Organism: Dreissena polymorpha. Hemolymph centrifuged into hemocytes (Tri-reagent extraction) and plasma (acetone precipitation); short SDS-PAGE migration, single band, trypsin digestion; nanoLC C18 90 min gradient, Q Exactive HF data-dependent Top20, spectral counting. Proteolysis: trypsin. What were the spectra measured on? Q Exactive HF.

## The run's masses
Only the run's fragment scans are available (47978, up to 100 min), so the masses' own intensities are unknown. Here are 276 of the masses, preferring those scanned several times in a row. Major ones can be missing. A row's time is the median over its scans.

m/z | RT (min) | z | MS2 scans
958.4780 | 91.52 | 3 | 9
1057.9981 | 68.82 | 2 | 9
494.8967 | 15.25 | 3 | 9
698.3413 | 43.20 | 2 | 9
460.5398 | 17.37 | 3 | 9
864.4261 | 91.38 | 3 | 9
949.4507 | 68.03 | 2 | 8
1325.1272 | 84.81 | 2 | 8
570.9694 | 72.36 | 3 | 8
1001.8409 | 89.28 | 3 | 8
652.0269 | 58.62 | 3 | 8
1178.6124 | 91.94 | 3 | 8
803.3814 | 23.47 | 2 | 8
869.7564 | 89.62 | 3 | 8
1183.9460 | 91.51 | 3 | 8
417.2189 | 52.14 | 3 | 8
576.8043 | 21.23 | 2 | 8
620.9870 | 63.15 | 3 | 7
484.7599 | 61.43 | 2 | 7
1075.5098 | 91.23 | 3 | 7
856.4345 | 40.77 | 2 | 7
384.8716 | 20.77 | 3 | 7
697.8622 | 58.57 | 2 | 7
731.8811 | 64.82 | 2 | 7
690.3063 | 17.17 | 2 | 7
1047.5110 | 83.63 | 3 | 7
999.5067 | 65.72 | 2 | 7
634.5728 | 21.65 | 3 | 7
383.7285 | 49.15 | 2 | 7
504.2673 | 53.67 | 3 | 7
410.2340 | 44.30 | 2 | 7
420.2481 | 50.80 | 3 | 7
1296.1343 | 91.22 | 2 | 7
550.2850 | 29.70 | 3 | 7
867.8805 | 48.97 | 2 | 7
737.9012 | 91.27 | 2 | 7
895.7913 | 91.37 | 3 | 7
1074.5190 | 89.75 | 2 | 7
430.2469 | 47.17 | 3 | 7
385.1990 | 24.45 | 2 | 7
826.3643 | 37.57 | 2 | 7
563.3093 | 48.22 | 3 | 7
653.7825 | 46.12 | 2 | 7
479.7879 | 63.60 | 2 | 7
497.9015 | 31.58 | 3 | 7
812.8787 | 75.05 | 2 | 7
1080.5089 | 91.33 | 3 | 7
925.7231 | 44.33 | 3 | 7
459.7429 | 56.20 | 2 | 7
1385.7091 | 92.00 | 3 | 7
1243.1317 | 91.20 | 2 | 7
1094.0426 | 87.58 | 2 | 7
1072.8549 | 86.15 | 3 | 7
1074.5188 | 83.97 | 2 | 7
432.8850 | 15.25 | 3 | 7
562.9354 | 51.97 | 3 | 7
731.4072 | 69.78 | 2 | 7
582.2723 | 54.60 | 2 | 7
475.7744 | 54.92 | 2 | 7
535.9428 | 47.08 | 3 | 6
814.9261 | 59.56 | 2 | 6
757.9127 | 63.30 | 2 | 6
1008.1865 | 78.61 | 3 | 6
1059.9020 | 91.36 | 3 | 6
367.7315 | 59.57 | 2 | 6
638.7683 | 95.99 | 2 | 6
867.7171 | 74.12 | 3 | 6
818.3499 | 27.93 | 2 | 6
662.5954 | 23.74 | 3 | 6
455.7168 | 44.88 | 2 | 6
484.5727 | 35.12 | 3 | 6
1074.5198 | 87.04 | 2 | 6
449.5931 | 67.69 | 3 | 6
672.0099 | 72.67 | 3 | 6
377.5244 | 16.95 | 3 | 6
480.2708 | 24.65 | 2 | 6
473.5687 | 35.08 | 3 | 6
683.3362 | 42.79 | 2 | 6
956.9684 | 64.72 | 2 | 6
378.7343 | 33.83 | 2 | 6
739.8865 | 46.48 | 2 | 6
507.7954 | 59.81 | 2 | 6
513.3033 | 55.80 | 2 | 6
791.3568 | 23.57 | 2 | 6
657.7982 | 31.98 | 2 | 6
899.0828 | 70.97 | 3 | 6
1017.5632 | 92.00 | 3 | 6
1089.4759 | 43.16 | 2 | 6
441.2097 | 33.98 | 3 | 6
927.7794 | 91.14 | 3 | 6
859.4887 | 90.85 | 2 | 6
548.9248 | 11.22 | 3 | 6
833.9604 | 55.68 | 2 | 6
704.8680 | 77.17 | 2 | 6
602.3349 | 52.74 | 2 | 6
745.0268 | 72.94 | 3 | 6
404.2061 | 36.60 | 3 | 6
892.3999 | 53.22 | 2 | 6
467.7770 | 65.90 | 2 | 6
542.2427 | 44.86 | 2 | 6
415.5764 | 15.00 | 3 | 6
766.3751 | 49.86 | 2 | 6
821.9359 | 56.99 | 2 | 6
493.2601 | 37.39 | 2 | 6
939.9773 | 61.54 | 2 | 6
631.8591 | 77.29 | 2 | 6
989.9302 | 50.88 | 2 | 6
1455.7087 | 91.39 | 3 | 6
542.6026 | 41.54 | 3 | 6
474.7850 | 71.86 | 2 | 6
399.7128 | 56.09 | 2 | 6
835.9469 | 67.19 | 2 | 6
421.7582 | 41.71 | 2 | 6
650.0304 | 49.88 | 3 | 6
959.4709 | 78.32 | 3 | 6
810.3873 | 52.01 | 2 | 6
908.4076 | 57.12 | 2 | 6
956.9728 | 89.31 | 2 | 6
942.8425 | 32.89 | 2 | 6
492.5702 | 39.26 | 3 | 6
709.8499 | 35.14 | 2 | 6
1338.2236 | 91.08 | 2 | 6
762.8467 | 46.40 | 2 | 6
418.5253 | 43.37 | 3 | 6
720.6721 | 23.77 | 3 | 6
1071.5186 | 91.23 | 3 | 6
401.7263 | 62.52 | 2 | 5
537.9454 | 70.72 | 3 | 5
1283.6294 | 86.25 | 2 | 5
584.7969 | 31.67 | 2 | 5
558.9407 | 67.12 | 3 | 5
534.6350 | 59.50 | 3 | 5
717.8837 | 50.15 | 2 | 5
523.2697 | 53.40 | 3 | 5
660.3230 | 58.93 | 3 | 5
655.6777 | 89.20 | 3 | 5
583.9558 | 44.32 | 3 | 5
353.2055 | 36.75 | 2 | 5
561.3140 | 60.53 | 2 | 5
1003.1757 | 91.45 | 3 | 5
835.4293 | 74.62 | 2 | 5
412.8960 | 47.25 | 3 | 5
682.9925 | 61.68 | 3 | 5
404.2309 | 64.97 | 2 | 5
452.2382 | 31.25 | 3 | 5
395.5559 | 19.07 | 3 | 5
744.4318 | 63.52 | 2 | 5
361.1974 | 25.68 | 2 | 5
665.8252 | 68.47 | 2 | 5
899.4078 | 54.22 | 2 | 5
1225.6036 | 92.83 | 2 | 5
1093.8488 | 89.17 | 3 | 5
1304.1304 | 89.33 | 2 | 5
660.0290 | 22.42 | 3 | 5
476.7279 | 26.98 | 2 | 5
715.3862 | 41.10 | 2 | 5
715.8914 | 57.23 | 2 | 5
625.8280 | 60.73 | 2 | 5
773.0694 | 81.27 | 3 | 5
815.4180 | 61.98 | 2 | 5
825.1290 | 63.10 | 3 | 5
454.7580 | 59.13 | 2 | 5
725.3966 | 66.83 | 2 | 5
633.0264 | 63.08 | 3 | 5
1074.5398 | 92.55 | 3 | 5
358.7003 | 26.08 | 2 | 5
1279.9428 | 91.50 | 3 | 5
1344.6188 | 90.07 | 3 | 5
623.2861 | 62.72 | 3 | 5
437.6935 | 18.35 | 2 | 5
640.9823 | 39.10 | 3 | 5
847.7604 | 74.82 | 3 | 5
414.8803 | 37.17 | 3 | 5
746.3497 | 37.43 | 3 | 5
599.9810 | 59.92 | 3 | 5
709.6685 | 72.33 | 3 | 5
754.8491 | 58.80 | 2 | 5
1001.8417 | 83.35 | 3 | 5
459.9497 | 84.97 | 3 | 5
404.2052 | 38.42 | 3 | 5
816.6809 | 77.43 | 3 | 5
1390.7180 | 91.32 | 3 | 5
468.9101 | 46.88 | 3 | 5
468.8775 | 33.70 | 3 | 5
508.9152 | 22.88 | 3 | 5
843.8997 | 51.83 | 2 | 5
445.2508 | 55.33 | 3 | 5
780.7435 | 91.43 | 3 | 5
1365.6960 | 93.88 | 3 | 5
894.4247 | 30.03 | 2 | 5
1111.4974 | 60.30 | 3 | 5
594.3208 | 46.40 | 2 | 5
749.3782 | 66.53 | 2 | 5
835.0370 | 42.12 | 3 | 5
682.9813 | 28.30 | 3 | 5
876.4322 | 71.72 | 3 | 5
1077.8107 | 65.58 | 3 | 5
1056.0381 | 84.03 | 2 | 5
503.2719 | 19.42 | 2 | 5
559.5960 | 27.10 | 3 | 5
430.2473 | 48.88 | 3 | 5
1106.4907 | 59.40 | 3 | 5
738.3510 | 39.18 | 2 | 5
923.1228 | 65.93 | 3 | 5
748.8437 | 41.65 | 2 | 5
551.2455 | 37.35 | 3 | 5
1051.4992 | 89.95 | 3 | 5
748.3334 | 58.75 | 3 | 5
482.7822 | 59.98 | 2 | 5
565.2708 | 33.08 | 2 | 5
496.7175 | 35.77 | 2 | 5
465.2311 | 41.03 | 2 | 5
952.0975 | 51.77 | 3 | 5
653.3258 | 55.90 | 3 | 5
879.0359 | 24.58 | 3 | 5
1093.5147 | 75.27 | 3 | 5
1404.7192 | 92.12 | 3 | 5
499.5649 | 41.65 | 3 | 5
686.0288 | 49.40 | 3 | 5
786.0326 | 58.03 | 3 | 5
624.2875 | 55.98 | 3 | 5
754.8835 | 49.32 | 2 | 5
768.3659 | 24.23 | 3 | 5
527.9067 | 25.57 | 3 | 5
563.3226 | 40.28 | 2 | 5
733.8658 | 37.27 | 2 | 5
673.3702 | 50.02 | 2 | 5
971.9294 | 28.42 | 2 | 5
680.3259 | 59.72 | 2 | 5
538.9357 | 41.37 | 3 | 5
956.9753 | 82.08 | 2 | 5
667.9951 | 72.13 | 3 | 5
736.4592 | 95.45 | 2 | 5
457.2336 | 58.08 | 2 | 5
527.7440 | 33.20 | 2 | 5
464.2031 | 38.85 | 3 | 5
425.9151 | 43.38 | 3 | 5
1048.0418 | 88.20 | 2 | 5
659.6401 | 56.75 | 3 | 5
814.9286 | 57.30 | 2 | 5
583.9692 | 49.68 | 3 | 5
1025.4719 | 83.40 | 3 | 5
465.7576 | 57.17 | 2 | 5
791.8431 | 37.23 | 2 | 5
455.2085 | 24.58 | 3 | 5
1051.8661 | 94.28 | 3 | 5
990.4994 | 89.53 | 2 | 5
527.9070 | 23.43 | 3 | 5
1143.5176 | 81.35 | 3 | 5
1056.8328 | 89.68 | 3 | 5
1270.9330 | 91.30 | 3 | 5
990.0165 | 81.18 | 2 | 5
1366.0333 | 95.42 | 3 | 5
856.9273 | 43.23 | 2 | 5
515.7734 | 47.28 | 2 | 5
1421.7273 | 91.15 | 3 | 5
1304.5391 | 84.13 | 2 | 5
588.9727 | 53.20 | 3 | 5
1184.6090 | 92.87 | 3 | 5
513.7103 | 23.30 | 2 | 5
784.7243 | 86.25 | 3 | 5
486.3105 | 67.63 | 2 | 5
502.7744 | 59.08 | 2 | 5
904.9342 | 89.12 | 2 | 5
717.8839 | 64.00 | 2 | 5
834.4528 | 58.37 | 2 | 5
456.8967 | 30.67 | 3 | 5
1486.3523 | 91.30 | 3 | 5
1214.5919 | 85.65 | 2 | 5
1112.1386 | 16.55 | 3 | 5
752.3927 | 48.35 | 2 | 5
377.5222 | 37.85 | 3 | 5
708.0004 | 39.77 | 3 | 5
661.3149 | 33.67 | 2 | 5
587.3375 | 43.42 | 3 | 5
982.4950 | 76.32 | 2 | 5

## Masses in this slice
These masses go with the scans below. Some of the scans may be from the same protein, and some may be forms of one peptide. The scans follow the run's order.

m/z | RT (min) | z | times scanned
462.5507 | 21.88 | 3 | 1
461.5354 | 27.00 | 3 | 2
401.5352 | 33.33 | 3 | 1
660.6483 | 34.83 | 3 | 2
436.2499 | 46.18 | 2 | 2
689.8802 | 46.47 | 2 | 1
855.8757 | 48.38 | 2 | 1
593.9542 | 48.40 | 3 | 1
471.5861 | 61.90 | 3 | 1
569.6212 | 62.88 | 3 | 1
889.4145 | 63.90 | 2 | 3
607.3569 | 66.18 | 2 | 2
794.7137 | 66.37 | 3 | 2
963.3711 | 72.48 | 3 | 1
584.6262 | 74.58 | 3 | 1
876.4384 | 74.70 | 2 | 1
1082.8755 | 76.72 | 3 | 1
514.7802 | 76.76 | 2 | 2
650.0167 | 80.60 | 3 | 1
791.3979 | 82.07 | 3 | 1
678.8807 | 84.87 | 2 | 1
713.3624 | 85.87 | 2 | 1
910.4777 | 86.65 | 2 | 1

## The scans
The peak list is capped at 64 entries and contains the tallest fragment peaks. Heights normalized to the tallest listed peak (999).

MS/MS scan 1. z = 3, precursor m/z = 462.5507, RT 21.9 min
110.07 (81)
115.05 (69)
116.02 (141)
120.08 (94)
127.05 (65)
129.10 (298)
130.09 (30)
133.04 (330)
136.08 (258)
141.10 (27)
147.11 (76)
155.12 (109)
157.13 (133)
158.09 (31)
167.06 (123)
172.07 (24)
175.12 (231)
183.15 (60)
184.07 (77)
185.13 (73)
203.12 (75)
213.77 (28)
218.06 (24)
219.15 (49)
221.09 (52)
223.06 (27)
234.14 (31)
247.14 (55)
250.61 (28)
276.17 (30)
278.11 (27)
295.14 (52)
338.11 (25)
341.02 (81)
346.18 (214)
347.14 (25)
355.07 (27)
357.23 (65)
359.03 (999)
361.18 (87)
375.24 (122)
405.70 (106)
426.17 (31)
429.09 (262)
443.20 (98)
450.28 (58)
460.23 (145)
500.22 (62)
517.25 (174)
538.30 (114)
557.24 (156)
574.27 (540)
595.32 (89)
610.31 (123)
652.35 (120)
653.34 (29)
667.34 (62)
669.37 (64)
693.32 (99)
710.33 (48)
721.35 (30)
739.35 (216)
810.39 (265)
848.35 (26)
Proposed sequence: no peptide assigned

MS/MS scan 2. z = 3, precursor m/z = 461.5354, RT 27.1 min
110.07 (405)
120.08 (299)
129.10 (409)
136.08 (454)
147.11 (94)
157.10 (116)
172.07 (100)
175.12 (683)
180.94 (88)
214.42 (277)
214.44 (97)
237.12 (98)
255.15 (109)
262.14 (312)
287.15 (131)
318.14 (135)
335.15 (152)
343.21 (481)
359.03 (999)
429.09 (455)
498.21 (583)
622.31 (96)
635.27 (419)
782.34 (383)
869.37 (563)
Proposed sequence: VGNNESFHYC[+57.0215]R
Certainty: firm, 99%
Fragment matches:
ion	m/z
y1+	175.12
y2+	335.15
y3+	498.21
y4+	635.27
y4++	318.14
y5+	782.34
y6+	869.37
b2+	157.10
a2+	129.10
GN internal	172.07
imm(H)	110.07
imm(F)	120.08
imm(Y)	136.08

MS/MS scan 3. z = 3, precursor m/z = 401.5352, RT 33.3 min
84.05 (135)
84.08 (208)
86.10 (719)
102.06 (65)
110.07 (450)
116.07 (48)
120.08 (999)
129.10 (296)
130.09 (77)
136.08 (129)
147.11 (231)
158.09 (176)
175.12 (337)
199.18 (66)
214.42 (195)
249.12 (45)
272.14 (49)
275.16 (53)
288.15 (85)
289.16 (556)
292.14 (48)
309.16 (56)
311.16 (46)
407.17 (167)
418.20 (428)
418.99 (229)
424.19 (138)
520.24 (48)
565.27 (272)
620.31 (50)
Proposed sequence: no reliable match

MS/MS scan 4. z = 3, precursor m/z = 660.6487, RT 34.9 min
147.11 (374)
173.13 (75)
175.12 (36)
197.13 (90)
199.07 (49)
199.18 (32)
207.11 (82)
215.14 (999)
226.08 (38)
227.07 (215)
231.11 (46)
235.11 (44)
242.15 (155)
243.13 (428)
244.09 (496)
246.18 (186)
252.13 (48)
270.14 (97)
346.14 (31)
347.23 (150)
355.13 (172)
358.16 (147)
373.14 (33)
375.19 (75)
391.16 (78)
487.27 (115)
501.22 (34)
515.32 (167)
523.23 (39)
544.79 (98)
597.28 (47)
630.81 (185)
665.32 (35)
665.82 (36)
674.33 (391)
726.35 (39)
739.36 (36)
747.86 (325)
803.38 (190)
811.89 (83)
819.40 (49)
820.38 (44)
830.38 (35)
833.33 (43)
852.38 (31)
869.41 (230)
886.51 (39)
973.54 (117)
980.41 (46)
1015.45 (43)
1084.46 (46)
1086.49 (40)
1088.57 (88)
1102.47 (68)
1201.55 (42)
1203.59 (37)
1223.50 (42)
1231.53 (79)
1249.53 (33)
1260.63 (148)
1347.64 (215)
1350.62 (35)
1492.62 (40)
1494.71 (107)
Proposed sequence: LEDQFSGDDSSRQPATVK
Certainty: firm, 99%
Fragment matches:
ion	m/z
y1+	147.11
y2+	246.18
y3+	347.23
y5+	515.32
y8+	886.51
y9+	973.54
y9++	487.27
y10+	1088.57
y10++	544.79
y11+	1203.59
y12+	1260.63
y12++	630.81
y13+	1347.64
y13++	674.33
y14+	1494.71
y14++	747.86
y15++	811.89
y16++	869.41
b2+	243.13
b3+	358.16
y13-H2O++	665.32
y13-NH3++	665.82
y14-NH3++	739.36
y15-NH3++	803.38
a2+	215.14
FS-CO internal	207.11
FS internal	235.11
DQ internal	244.09
PAT-H2O internal	252.13
PAT internal	270.14
EDQ-H2O internal	355.13
EDQ internal	373.14
DQF internal	391.16

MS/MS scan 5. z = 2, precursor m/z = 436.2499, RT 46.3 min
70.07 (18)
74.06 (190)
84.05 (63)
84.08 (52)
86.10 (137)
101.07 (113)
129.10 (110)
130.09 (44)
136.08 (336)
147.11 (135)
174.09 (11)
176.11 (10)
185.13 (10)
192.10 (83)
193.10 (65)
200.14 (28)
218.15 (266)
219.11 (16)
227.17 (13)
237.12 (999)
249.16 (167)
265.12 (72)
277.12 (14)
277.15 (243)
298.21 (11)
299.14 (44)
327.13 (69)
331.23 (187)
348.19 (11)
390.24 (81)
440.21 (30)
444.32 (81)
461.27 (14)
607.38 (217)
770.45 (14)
Proposed sequence: TYYIIAK
Certainty: firm, 99%
Fragment matches:
ion	m/z
y1+	147.11
y2+	218.15
y3+	331.23
y4+	444.32
y5+	607.38
y6+	770.45
b2+	265.12
y1-H2O+	129.10
y1-NH3+	130.09
y2-H2O+	200.14
a1+	74.06
a2+	237.12
IA internal	185.13
II internal	227.17
YI-CO internal	249.16
YI internal	277.15
IIA internal	298.21
YY-CO internal	299.14
YY internal	327.13
YII internal	390.24
YYI internal	440.21
YIIA internal	461.27
imm(K-NH3)	84.08
imm(L/I)	86.10
imm(Y)	136.08

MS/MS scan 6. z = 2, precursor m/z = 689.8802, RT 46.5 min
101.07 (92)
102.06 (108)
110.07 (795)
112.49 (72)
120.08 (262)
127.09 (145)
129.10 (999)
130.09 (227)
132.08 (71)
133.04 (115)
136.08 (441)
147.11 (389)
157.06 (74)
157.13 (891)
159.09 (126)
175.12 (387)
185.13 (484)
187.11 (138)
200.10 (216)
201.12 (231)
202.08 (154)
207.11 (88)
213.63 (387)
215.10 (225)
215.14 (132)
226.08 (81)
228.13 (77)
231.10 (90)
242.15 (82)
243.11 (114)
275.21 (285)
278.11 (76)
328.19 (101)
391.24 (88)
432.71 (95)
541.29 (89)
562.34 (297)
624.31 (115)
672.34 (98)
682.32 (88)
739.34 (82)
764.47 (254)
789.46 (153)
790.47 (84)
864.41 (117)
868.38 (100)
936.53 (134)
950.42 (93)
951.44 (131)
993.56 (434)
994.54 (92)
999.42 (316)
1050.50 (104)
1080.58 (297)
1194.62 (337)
Proposed sequence: ALNSGFVQGMVKK
Certainty: firm, 99%
Fragment matches:
ion	m/z
y1+	147.11
y2+	275.21
y5+	562.34
y7+	789.46
y8+	936.53
y9+	993.56
y10+	1080.58
y11+	1194.62
b2+	185.13
y1-H2O+	129.10
y1-NH3+	130.09
a2+	157.13
imm(Q)	101.07
imm(F)	120.08

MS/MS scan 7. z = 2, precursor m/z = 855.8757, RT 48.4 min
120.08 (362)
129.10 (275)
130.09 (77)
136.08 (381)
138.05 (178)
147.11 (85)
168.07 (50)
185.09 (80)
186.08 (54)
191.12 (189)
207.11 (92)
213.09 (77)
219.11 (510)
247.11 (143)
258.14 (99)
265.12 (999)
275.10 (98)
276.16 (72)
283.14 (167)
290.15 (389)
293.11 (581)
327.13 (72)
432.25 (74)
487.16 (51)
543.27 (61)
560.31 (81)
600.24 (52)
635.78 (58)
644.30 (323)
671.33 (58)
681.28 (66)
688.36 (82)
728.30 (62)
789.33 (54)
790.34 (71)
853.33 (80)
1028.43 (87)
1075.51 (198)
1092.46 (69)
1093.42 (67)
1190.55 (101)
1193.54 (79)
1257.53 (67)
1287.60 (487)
Proposed sequence: EYMPDNC[+57.0215]LQQGVEK
Certainty: firm, 99%
Fragment matches:
ion	m/z
y1+	147.11
y2+	276.16
y4+	432.25
y5+	560.31
y6+	688.36
y9+	1075.51
y10+	1190.55
y11+	1287.60
y11++	644.30
b2+	293.11
y1-H2O+	129.10
y1-NH3+	130.09
y2-H2O+	258.14
y5-NH3+	543.27
y6-NH3+	671.33
y11-NH3++	635.78
b2-H2O+	275.10
a2+	265.12
PD-CO internal	185.09
PD internal	213.09
PDN internal	327.13
PDNC[+57.0215] internal	487.16
PDNC[+57.0215]LQ internal	728.30
imm(Y)	136.08

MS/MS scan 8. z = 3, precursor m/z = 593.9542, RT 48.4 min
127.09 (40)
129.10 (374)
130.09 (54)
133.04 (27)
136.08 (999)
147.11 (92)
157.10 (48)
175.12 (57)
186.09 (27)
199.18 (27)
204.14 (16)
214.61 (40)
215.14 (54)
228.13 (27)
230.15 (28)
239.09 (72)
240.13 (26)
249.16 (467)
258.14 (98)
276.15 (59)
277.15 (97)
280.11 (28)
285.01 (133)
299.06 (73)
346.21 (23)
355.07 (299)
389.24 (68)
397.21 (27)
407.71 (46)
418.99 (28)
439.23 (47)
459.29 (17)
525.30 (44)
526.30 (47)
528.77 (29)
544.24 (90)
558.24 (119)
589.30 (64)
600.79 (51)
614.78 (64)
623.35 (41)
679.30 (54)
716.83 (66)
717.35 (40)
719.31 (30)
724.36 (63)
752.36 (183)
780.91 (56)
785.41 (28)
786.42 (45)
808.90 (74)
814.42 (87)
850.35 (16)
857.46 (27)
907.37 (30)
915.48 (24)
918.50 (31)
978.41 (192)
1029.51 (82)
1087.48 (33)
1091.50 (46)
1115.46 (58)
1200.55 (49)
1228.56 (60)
Proposed sequence: YLANFDRDMQHLEK
Certainty: firm, 99%
Fragment matches:
ion	m/z
y1+	147.11
y2+	276.15
y3+	389.24
y4+	526.30
y8++	528.77
y11++	716.83
y12++	752.36
y13++	808.90
b2+	277.15
y1-H2O+	129.10
y1-NH3+	130.09
y2-H2O+	258.14
a2+	249.16
AN internal	186.09
imm(Y)	136.08

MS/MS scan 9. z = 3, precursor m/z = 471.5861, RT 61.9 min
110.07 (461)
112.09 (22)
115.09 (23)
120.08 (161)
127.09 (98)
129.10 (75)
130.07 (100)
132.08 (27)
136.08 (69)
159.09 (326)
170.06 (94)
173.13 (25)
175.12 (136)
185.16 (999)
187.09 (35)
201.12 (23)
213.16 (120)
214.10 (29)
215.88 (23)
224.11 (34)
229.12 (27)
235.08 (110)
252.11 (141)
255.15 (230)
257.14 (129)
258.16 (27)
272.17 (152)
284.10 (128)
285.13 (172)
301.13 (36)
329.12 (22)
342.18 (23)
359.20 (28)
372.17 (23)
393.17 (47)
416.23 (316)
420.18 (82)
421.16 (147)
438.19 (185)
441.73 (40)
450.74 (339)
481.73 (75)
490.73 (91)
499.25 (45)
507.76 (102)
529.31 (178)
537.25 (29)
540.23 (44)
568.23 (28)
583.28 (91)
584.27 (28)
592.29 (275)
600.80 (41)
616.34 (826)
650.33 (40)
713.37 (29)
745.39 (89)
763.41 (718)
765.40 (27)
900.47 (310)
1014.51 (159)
Proposed sequence: LVWNHFSLGSPR
Certainty: firm, 99%
Fragment matches:
ion	m/z
y1+	175.12
y2+	272.17
y3+	359.20
y4+	416.23
y5+	529.31
y6+	616.34
y7+	763.41
y8+	900.47
y8++	450.74
y9+	1014.51
y9++	507.76
y10++	600.80
b2+	213.16
y2-NH3+	255.15
y3-NH3+	342.18
y7-H2O+	745.39
y8-H2O++	441.73
y9-NH3++	499.25
y10-NH3++	592.29
a2+	185.16
SL-CO internal	173.13
SL internal	201.12
NH-CO internal	224.11
NH internal	252.11
HF-CO internal	257.14
HF internal	285.13
WN internal	301.13
HFS internal	372.17
WNH internal	438.19
imm(H)	110.07
imm(R-NH3)	112.09
imm(F)	120.08
imm(W)	159.09

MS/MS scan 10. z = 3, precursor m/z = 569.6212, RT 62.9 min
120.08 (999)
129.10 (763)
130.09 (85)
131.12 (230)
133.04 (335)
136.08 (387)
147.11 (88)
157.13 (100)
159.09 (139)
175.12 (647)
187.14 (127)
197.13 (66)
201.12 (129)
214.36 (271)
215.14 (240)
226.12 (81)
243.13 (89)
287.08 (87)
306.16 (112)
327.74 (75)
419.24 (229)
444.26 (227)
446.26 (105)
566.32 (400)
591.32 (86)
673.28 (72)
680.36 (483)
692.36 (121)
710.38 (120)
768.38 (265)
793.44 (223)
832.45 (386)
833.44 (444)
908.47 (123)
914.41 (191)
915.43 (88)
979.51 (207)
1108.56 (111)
Proposed sequence: LQNDKEADLNFLMR
Certainty: firm, 99%
Fragment matches:
ion	m/z
y1+	175.12
y2+	306.16
y3+	419.24
y4+	566.32
y5+	680.36
y6+	793.44
y7+	908.47
y8+	979.51
y9+	1108.56
b8+	914.41
imm(F)	120.08

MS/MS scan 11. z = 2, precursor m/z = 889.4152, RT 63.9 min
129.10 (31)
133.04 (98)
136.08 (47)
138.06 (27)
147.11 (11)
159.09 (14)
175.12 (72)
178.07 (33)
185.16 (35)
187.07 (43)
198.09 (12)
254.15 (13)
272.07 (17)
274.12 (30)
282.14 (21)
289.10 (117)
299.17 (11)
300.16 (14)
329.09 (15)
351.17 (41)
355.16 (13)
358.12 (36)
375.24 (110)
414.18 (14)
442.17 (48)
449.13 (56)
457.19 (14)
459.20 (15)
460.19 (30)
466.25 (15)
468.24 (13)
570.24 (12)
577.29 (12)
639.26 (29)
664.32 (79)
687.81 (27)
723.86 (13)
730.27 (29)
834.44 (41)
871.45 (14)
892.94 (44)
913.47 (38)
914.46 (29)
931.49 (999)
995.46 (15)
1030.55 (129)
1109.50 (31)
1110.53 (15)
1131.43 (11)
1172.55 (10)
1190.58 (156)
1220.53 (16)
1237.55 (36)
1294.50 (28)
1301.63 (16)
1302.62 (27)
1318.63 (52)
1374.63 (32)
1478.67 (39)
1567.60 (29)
Proposed sequence: EGIC[+57.0215]QC[+57.0215]VPGLSSDSLR
Certainty: fair, 75%
Other possibilities: none of these, speculative, 25%
Fragment matches:
ion	m/z
y1+	175.12
y3+	375.24
y5+	577.29
y6+	664.32
y8+	834.44
y9+	931.49
y9++	466.25
y10+	1030.55
y11+	1190.58
y12+	1318.63
y13+	1478.67
b2+	187.07
b3+	300.16
b4+	460.19
y9-H2O+	913.47
y9-NH3+	914.46
b3-H2O+	282.14
b4-H2O+	442.17
b5-H2O+	570.24
b6-H2O+	730.27
VPG internal	254.15
IC[+57.0215] internal	274.12
C[+57.0215]Q internal	289.10
C[+57.0215]VPG internal	414.18
C[+57.0215]QC[+57.0215] internal	449.13
GIC[+57.0215]Q internal	459.20
imm(C(cam))	133.04

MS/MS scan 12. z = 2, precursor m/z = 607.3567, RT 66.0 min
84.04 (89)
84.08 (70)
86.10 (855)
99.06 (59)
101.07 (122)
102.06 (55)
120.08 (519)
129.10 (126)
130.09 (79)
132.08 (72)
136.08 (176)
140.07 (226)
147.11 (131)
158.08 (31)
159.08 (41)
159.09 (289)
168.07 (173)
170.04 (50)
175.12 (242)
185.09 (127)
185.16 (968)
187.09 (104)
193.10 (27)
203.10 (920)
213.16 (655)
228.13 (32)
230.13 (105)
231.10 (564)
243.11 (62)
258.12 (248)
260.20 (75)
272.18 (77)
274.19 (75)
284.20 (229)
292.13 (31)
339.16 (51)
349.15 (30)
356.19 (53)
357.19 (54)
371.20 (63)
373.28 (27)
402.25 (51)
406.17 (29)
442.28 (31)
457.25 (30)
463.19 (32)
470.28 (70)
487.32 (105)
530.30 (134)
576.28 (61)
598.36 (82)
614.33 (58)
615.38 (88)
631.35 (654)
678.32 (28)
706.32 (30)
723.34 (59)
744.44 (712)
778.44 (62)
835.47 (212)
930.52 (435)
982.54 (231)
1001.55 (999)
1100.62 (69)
Proposed sequence: IVAWLTQQVR
Certainty: firm, 99%
Fragment matches:
ion	m/z
y1+	175.12
y2+	274.19
y3+	402.25
y4+	530.30
y5+	631.35
y6+	744.44
y7+	930.52
y8+	1001.55
y9+	1100.62
b2+	213.16
b3+	284.20
b4+	470.28
y5-NH3+	614.33
y7-NH3++	457.25
a2+	185.16
a4+	442.28
QV internal	228.13
AW internal	258.12
QQV internal	356.19
VAW internal	357.19
AWL internal	371.20
imm(Q-NH3)	84.04
imm(L/I)	86.10
imm(Q)	101.07
imm(W)	159.09
Further peaks fit a co-eluting peptide: TEFGYQNLLK/2 at m/z 606.82, with y1+ 147.11, b2+ 231.10, y2+ 260.20, y3+ 373.28, y4+ 487.32, y5+ 615.38, y6+ 778.44, y7+ 835.47, y8+ 982.54

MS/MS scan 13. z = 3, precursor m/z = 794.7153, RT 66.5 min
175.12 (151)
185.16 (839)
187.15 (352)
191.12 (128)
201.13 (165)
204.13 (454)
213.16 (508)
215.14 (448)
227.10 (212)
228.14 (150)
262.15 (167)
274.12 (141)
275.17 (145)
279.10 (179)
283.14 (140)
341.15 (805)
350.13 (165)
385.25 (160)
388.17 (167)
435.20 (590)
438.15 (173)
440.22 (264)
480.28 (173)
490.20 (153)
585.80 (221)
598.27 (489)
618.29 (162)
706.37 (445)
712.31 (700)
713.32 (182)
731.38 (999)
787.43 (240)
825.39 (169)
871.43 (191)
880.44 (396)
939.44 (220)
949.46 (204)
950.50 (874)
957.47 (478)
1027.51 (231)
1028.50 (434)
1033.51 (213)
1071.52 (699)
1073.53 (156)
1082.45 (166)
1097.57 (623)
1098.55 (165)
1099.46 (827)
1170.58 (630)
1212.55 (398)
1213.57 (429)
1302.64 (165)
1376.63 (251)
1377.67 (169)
Proposed sequence: KITC[+57.0215]DLPENVIC[+57.0215]NINYC[+57.0215]AGK
Certainty: firm, 99%
Fragment matches:
ion	m/z
y2+	204.13
y3+	275.17
y4+	435.20
y5+	598.27
y6+	712.31
y7+	825.39
y8+	939.44
y9+	1099.46
y10+	1212.55
y12++	713.32
b5+	618.29
b6+	731.38
b8+	957.47
b9+	1071.52
b10+	1170.58
b10++	585.80
y9-NH3+	1082.45
VI-CO internal	185.16
IT-CO internal	187.15
VI internal	213.16
IT internal	215.14
PE internal	227.10
NI internal	228.14
IC[+57.0215] internal	274.12
PEN internal	341.15
IC[+57.0215]N internal	388.17
NYC[+57.0215] internal	438.15
PENV internal	440.22
ITC[+57.0215]D internal	490.20

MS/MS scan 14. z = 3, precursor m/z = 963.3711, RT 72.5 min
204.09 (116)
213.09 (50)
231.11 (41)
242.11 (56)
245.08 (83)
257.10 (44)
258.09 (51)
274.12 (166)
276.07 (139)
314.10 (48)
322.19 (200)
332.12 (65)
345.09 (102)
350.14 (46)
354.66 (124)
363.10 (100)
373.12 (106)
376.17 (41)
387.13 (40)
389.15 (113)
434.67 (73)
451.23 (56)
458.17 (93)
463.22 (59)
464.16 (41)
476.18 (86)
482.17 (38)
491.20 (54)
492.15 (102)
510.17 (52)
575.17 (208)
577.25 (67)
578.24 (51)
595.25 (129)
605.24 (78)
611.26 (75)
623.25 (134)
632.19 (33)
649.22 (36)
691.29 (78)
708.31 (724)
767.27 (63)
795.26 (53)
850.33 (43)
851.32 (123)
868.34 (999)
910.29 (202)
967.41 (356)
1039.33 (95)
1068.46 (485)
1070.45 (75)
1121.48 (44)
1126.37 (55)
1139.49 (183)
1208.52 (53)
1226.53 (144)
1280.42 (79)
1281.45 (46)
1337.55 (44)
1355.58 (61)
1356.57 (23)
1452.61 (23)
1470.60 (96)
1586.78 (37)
Proposed sequence: unknown
Seems to contain ions of: LC[+57.0215]DSFPDC[+57.0215]SDGYDESATVC[+57.0215]PC[+57.0215]EFR/3 at m/z 963.04, with b2+ 274.12, y2+ 322.19, b3+ 389.15, y3+ 451.23, b4+ 476.18, y4+ 611.26, b5+ 623.25, y5+ 708.31, y6+ 868.34, y7+ 967.41, y8+ 1068.46, y9+ 1139.49, y10+ 1226.53, y12+ 1470.60

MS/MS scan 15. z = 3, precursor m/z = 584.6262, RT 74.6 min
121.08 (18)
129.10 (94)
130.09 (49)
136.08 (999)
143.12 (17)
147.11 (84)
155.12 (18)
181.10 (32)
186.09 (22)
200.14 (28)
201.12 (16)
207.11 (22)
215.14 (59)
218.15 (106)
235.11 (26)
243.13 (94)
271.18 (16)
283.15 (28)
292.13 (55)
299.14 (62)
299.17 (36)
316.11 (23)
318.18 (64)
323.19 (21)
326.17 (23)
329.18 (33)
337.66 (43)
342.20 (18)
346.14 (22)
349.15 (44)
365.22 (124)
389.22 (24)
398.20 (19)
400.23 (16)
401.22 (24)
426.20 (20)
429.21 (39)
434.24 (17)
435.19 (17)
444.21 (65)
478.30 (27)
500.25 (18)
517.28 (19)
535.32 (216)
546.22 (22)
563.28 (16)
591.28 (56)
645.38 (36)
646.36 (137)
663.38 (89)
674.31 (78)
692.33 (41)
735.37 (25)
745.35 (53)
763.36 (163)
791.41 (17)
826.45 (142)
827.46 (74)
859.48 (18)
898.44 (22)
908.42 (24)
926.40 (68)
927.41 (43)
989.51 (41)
Proposed sequence: KAEDFTAYYQGLFAK
Certainty: firm, 99%
Fragment matches:
ion	m/z
y1+	147.11
y2+	218.15
y3+	365.22
y4+	478.30
y5+	535.32
y6+	663.38
y7+	826.45
y8+	989.51
b2+	200.14
b3+	329.18
b4+	444.21
b5+	591.28
b6+	692.33
b7+	763.36
y1-H2O+	129.10
y1-NH3+	130.09
y2-NH3+	201.12
y6-NH3+	646.36
b4-H2O+	426.20
b6-H2O+	674.31
b6-H2O++	337.66
b7-H2O+	745.35
b8-H2O+	908.42
a5+	563.28
QG internal	186.09
AY-CO internal	207.11
AY internal	235.11
YQ internal	292.13
QGL internal	299.17
AED internal	316.11
GLF internal	318.18
YQG internal	349.15
GLFA internal	389.22
DFTA internal	435.19
imm(Y)	136.08

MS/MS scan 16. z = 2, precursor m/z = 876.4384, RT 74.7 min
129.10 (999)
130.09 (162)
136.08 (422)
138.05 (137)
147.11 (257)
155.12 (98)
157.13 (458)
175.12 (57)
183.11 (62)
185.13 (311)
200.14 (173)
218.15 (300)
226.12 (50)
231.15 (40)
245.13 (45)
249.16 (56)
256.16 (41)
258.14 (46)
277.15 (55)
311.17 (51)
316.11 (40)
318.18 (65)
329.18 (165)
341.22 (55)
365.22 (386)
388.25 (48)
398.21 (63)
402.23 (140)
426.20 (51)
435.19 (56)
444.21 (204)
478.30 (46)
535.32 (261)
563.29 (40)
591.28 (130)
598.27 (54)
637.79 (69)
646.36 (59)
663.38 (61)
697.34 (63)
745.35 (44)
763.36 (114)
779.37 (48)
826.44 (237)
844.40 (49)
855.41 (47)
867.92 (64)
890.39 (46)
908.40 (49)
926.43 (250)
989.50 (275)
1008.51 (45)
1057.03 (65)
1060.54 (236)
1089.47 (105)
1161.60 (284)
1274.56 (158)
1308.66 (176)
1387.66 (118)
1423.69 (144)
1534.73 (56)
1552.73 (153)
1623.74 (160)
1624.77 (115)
The same neutral mass as scan 15, in a different charge state and at about the same time. Recurring here: scan 15's y1+, y2+, y3+, y4+, y5+, y6+, y7+ and y8+.
Proposed sequence: KAEDFTAYYQGLFAK
Certainty: firm, 99%
Fragment matches:
ion	m/z
y1+	147.11
y2+	218.15
y3+	365.22
y4+	478.30
y5+	535.32
y6+	663.38
y7+	826.44
y8+	989.50
y9+	1060.54
y10+	1161.60
y11+	1308.66
y12+	1423.69
y13+	1552.73
y14+	1623.74
b2+	200.14
b3+	329.18
b4+	444.21
b5+	591.28
b7+	763.36
b8+	926.43
b9+	1089.47
b11+	1274.56
b11++	637.79
b12+	1387.66
b13+	1534.73
y1-H2O+	129.10
y1-NH3+	130.09
y6-NH3+	646.36
b2-NH3+	183.11
b3-H2O+	311.17
b4-H2O+	426.20
b7-H2O+	745.35
b8-H2O+	908.40
parent-NH3++	867.92
AED internal	316.11
GLF internal	318.18
DFTA internal	435.19
imm(Y)	136.08

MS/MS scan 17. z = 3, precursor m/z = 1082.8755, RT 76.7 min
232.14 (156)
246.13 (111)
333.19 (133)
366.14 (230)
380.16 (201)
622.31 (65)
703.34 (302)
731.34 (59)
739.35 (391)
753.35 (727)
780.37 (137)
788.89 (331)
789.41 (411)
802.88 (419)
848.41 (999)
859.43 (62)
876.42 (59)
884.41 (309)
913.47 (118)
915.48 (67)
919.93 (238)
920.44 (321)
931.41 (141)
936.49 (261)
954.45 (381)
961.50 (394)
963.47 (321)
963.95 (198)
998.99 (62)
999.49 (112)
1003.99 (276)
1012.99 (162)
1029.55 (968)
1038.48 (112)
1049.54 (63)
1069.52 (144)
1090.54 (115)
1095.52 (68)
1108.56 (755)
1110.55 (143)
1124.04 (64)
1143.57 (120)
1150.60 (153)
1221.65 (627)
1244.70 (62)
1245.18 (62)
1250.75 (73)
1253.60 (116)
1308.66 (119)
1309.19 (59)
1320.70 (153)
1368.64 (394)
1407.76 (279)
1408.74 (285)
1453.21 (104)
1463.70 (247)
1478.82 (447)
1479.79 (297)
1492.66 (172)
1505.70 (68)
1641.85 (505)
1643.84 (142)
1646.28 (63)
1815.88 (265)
Proposed sequence: FRTPFGQQQYDHVYASVIFLPETSATSR selected as M+1
Certainty: good, 90%
Fragment matches:
ion	m/z
y6+	622.31
y8+	848.41
y9+	961.50
y10+	1108.56
y11+	1221.65
y12+	1320.70
y13+	1407.76
y15+	1641.85
b9+	1090.54
b10+	1253.60
b11+	1368.64
b12+	1505.70
b12++	753.35
b13++	802.88
b14++	884.41
b15++	919.93
b17++	1012.99
b18++	1069.52
b16-H2O++	954.45
b17-H2O++	1003.99
b15++ M+1	920.44

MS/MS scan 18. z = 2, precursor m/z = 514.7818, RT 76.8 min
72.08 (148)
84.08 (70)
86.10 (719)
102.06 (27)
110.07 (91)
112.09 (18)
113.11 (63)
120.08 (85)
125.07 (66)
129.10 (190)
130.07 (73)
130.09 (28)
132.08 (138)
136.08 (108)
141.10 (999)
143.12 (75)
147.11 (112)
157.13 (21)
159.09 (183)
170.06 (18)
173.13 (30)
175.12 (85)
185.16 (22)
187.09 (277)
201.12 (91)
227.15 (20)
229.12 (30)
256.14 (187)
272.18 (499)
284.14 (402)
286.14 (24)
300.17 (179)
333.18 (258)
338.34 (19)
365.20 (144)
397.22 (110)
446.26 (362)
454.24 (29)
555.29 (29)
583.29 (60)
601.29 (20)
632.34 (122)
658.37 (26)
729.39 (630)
Proposed sequence: LWPWIGEK
Certainty: firm, 99%
Fragment matches:
ion	m/z
y1+	147.11
y3+	333.18
y4+	446.26
y5+	632.34
y6+	729.39
y6++	365.20
b2+	300.17
b3+	397.22
y1-H2O+	129.10
y1-NH3+	130.09
a2+	272.18
WP-CO internal	256.14
WP internal	284.14
PWIG internal	454.24
PWIGE internal	583.29
imm(K-NH3)	84.08
imm(L/I)	86.10
imm(E)	102.06
imm(W)	159.09

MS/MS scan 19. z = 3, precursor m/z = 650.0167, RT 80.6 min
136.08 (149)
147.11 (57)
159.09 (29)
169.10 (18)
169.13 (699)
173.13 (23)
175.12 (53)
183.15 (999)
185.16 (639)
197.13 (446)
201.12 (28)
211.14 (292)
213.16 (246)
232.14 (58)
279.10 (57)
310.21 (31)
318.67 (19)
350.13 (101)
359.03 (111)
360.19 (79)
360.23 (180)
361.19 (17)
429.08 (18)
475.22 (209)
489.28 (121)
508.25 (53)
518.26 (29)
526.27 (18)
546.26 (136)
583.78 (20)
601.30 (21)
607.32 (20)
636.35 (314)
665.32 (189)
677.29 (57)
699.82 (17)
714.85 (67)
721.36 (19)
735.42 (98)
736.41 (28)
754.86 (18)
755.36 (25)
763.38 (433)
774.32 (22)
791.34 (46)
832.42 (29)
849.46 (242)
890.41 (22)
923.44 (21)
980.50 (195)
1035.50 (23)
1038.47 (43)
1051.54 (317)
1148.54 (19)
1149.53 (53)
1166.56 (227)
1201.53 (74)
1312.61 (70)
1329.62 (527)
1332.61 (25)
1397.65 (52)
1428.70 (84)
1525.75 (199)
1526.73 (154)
Proposed sequence: IVPIPVYDAMNVFEGRK
Certainty: firm, 99%
Fragment matches:
ion	m/z
y1+	147.11
y3+	360.23
y4+	489.28
y5+	636.35
y5++	318.67
y6+	735.42
y7+	849.46
y8+	980.50
y9+	1051.54
y9++	526.27
y10+	1166.56
y10++	583.78
y11+	1329.62
y11++	665.32
y12+	1428.70
y12++	714.85
y13+	1525.75
y13++	763.38
b2+	213.16
b3+	310.21
y7-NH3+	832.42
y10-H2O+	1148.54
y10-NH3+	1149.53
y11-NH3+	1312.61
y13-NH3++	754.86
a2+	185.16
VP-CO internal	169.13
PI-CO internal	183.15
VP internal	197.13
PI internal	211.14
YD internal	279.10
YDA internal	350.13
PVY internal	360.19
NVF internal	361.19
PVYD internal	475.22
PVYDA internal	546.26
imm(Y)	136.08
y13-NH3++ M+1	755.36

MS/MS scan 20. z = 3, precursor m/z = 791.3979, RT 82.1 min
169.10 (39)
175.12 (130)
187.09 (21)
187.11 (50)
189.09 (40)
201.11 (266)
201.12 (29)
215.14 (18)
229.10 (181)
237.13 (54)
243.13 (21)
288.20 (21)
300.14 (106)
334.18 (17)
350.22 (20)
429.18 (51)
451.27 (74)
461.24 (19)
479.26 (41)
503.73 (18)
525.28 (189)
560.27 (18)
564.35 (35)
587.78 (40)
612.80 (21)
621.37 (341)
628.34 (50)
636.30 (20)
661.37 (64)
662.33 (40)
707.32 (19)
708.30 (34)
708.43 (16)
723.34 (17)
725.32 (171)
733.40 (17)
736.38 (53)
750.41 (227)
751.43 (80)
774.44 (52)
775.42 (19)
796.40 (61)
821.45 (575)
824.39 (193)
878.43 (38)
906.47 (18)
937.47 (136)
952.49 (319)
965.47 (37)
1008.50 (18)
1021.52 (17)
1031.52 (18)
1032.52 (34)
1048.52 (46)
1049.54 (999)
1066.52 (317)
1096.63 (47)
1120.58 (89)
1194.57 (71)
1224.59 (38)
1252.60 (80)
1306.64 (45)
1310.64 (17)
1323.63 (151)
Proposed sequence: TSDNGIHVLEWAPMAEGIYLR
Certainty: firm, 99%
Fragment matches:
ion	m/z
y1+	175.12
y2+	288.20
y3+	451.27
y4+	564.35
y5+	621.37
y6+	750.41
y7+	821.45
y8+	952.49
y9+	1049.54
y9++	525.28
y10+	1120.58
b2+	189.09
b7+	725.32
b8+	824.39
b9+	937.47
b10+	1066.52
b11+	1252.60
b12+	1323.63
b12++	662.33
y6-NH3+	733.40
y9-NH3+	1032.52
b7-H2O+	707.32
b7-NH3+	708.30
a8+	796.40
a11+	1224.59
AP internal	169.10
PM-CO internal	201.11
LE-CO internal	215.14
PM internal	229.10
HV internal	237.13
LE internal	243.13
APM internal	300.14
GIY internal	334.18
IHV internal	350.22
PMAE internal	429.18
HVLE internal	479.26

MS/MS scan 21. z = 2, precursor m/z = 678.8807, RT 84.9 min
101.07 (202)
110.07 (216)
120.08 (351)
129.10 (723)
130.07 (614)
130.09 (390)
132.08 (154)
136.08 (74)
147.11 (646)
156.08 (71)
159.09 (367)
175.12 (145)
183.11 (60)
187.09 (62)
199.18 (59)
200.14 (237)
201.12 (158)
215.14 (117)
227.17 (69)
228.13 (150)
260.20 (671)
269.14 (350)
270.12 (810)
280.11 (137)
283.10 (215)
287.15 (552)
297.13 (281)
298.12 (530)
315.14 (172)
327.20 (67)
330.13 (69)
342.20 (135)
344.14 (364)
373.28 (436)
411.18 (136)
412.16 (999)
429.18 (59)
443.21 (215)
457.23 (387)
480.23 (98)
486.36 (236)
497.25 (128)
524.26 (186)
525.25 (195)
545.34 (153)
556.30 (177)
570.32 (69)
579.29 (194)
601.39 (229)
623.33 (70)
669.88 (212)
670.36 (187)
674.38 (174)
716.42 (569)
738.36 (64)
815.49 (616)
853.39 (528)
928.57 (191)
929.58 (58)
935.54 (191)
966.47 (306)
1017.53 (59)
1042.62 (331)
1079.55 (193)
Proposed sequence: QWNLVDDILLK
Certainty: firm, 99%
Fragment matches:
ion	m/z
y1+	147.11
y2+	260.20
y3+	373.28
y4+	486.36
y5+	601.39
y6+	716.42
y7+	815.49
y8+	928.57
y9+	1042.62
b2+	315.14
b3+	429.18
y1-H2O+	129.10
y1-NH3+	130.09
b2-H2O+	297.13
b2-NH3+	298.12
b3-H2O+	411.18
b3-NH3+	412.16
b4-H2O+	524.26
b5-H2O+	623.33
b6-H2O+	738.36
b7-H2O+	853.39
b8-H2O+	966.47
b9-H2O+	1079.55
a1+	101.07
a2+	287.15
parent-H2O++	669.88
parent-NH3++	670.36
IL-CO internal	199.18
NL-CO internal	200.14
IL internal	227.17
NL internal	228.13
NLV internal	327.20
VDD internal	330.13
DIL internal	342.20
DDI internal	344.14
LVDD internal	443.21
DDIL internal	457.23
imm(W)	159.09

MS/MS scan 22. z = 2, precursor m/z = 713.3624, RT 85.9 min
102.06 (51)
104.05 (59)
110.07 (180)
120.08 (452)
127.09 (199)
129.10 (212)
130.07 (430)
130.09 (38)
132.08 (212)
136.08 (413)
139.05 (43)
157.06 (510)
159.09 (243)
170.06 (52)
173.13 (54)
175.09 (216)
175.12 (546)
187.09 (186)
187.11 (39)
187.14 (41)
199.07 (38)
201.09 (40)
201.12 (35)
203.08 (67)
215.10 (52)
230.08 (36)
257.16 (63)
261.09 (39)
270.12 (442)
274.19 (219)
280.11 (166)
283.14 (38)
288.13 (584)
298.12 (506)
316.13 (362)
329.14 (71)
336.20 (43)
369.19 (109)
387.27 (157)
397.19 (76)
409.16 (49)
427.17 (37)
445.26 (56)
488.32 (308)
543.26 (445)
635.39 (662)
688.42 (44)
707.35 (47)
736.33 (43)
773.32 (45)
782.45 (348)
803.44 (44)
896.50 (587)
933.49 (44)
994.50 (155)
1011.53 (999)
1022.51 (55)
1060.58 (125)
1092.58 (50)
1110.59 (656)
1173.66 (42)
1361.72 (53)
Proposed sequence: EWVDNFFTIVR
Certainty: firm, 99%
Fragment matches:
ion	m/z
y1+	175.12
y2+	274.19
y3+	387.27
y4+	488.32
y5+	635.39
y6+	782.45
y7+	896.50
y8+	1011.53
y9+	1110.59
b2+	316.13
y2-NH3+	257.16
y8-NH3+	994.50
y9-H2O+	1092.58
b2-H2O+	298.12
b3-H2O+	397.19
b6-H2O+	773.32
a1+	102.06
a2+	288.13
VD-CO internal	187.11
VD internal	215.10
DN internal	230.08
VDN internal	329.14
imm(F)	120.08
imm(W)	159.09

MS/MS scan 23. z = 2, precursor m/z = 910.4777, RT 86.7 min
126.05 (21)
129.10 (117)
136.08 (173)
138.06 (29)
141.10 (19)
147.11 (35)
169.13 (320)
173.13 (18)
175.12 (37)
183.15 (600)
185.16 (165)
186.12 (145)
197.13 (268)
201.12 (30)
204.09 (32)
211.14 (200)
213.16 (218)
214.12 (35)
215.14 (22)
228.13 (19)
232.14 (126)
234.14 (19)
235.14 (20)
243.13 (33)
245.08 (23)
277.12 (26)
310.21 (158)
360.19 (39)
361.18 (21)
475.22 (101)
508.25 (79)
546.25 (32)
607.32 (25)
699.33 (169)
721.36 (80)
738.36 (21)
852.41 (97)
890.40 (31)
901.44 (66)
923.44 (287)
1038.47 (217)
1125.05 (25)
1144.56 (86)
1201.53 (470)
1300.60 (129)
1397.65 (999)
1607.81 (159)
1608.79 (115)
Relative to scan 19, this peptide measures about 128.09 Da lighter. Shared peaks include that scan's b2+ and b3+. Shifted by that mass: that scan's y3+ to 232.14 (y2+ here), y4+ to 361.18 (y3+ here), y5+ to 508.25 (y4+ here), y6+ to 607.32 (y5+ here), y7+ to 721.36 (y6+ here).
Proposed sequence: IVPIPVYDAMNVFEGR
Certainty: firm, 99%
Fragment matches:
ion	m/z
y1+	175.12
y2+	232.14
y3+	361.18
y4+	508.25
y5+	607.32
y6+	721.36
y7+	852.41
y8+	923.44
y9+	1038.47
y10+	1201.53
y11+	1300.60
y12+	1397.65
y12++	699.33
b2+	213.16
b3+	310.21
a2+	185.16
VP-CO internal	169.13
PI-CO internal	183.15
NV-CO internal	186.12
VP internal	197.13
PI internal	211.14
NV internal	214.12
FE internal	277.12
PVY internal	360.19
PVYD internal	475.22
PVYDA internal	546.25
imm(Y)	136.08

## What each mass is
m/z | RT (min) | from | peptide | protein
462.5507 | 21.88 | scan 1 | unknown | -
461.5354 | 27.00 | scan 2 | VGNNESFHYC[+57.0215]R | 1,4-alpha-glucan branching enzyme (A0A9D4MWN9)
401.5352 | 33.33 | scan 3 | unknown | -
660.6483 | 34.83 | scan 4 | LEDQFSGDDSSRQPATVK | NTR domain-containing protein (A0A9D4FQB4)
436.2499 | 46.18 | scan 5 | TYYIIAK | NTR domain-containing protein (A0A9D4FQB4)
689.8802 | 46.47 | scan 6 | ALNSGFVQGMVKK | Thiaminase-2/PQQC domain-containing protein (A0A9D4GTD5)
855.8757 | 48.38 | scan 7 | EYMPDNC[+57.0215]LQQGVEK | Chitin-binding type-2 domain-containing protein (A0A9D4BL03)
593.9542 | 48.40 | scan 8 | YLANFDRDMQHLEK | 1,4-alpha-glucan branching enzyme (A0A9D4MWN9)
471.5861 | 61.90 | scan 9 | LVWNHFSLGSPR | Fibrinogen C-terminal domain-containing protein (A0A9D4H9W5)
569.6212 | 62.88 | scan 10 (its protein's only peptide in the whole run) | LQNDKEADLNFLMR | Angiotensin-converting enzyme (A0A9D3YV62) (rests on one peptide)
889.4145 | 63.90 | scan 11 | EGIC[+57.0215]QC[+57.0215]VPGLSSDSLR (uncertain) | -
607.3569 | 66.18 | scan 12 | IVAWLTQQVR | Alpha-macroglobulin-like TED domain-containing protein (A0A9D4I809)
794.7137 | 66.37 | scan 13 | KITC[+57.0215]DLPENVIC[+57.0215]NINYC[+57.0215]AGK | Chitin-binding type-2 domain-containing protein (A0A9D4BL03)
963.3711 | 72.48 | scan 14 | unknown | -
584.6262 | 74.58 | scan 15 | KAEDFTAYYQGLFAK | Thiaminase-2/PQQC domain-containing protein (A0A9D4GTD5)
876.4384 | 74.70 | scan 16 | KAEDFTAYYQGLFAK | Thiaminase-2/PQQC domain-containing protein (A0A9D4GTD5)
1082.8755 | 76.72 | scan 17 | FRTPFGQQQYDHVYASVIFLPETSATSR selected as M+1 | Chitin-binding type-2 domain-containing protein (A0A9D4BL03)
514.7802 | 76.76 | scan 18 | LWPWIGEK | Thiaminase-2/PQQC domain-containing protein (A0A9D4GTD5)
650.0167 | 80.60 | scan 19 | IVPIPVYDAMNVFEGRK | ALIX V-shaped domain-containing protein (A0A9D4HTJ0)
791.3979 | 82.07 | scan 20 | TSDNGIHVLEWAPMAEGIYLR | 1,4-alpha-glucan branching enzyme (A0A9D4MWN9)
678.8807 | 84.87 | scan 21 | QWNLVDDILLK | 1,4-alpha-glucan branching enzyme (A0A9D4MWN9)
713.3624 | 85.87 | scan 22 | EWVDNFFTIVR | Chitin-binding type-2 domain-containing protein (A0A9D4BL03)
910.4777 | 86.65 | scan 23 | IVPIPVYDAMNVFEGR | ALIX V-shaped domain-containing protein (A0A9D4HTJ0)

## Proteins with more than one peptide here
- Scans 2, 8, 20 and 21: 4 peptides of 1,4-alpha-glucan branching enzyme (DPMN_007701, A0A9D4MWN9). These scans cover residues 63-83, 537-547, 549-559 and 562-575 of its 688 residues.
- Scans 4 and 5: 2 peptides of NTR domain-containing protein (DPMN_153652, A0A9D4FQB4). These scans cover residues 568-585 and 733-739 of its 790 residues.
- Scans 6, 15, 16 and 18: 3 peptides of Thiaminase-2/PQQC domain-containing protein (DPMN_125119, A0A9D4GTD5). These scans cover residues 52-64, 108-122 and 166-173 of its 216 residues.
- Scans 7, 13, 17 and 22: 4 peptides of Chitin-binding type-2 domain-containing protein (DPMN_086255, A0A9D4BL03). These scans cover residues 97-116, 234-247, 408-435 and 562-572 of its 606 residues.
- Scans 19 and 23: 2 peptides of ALIX V-shaped domain-containing protein (DPMN_056792, A0A9D4HTJ0). These scans cover residues 21-37 of its 336 residues.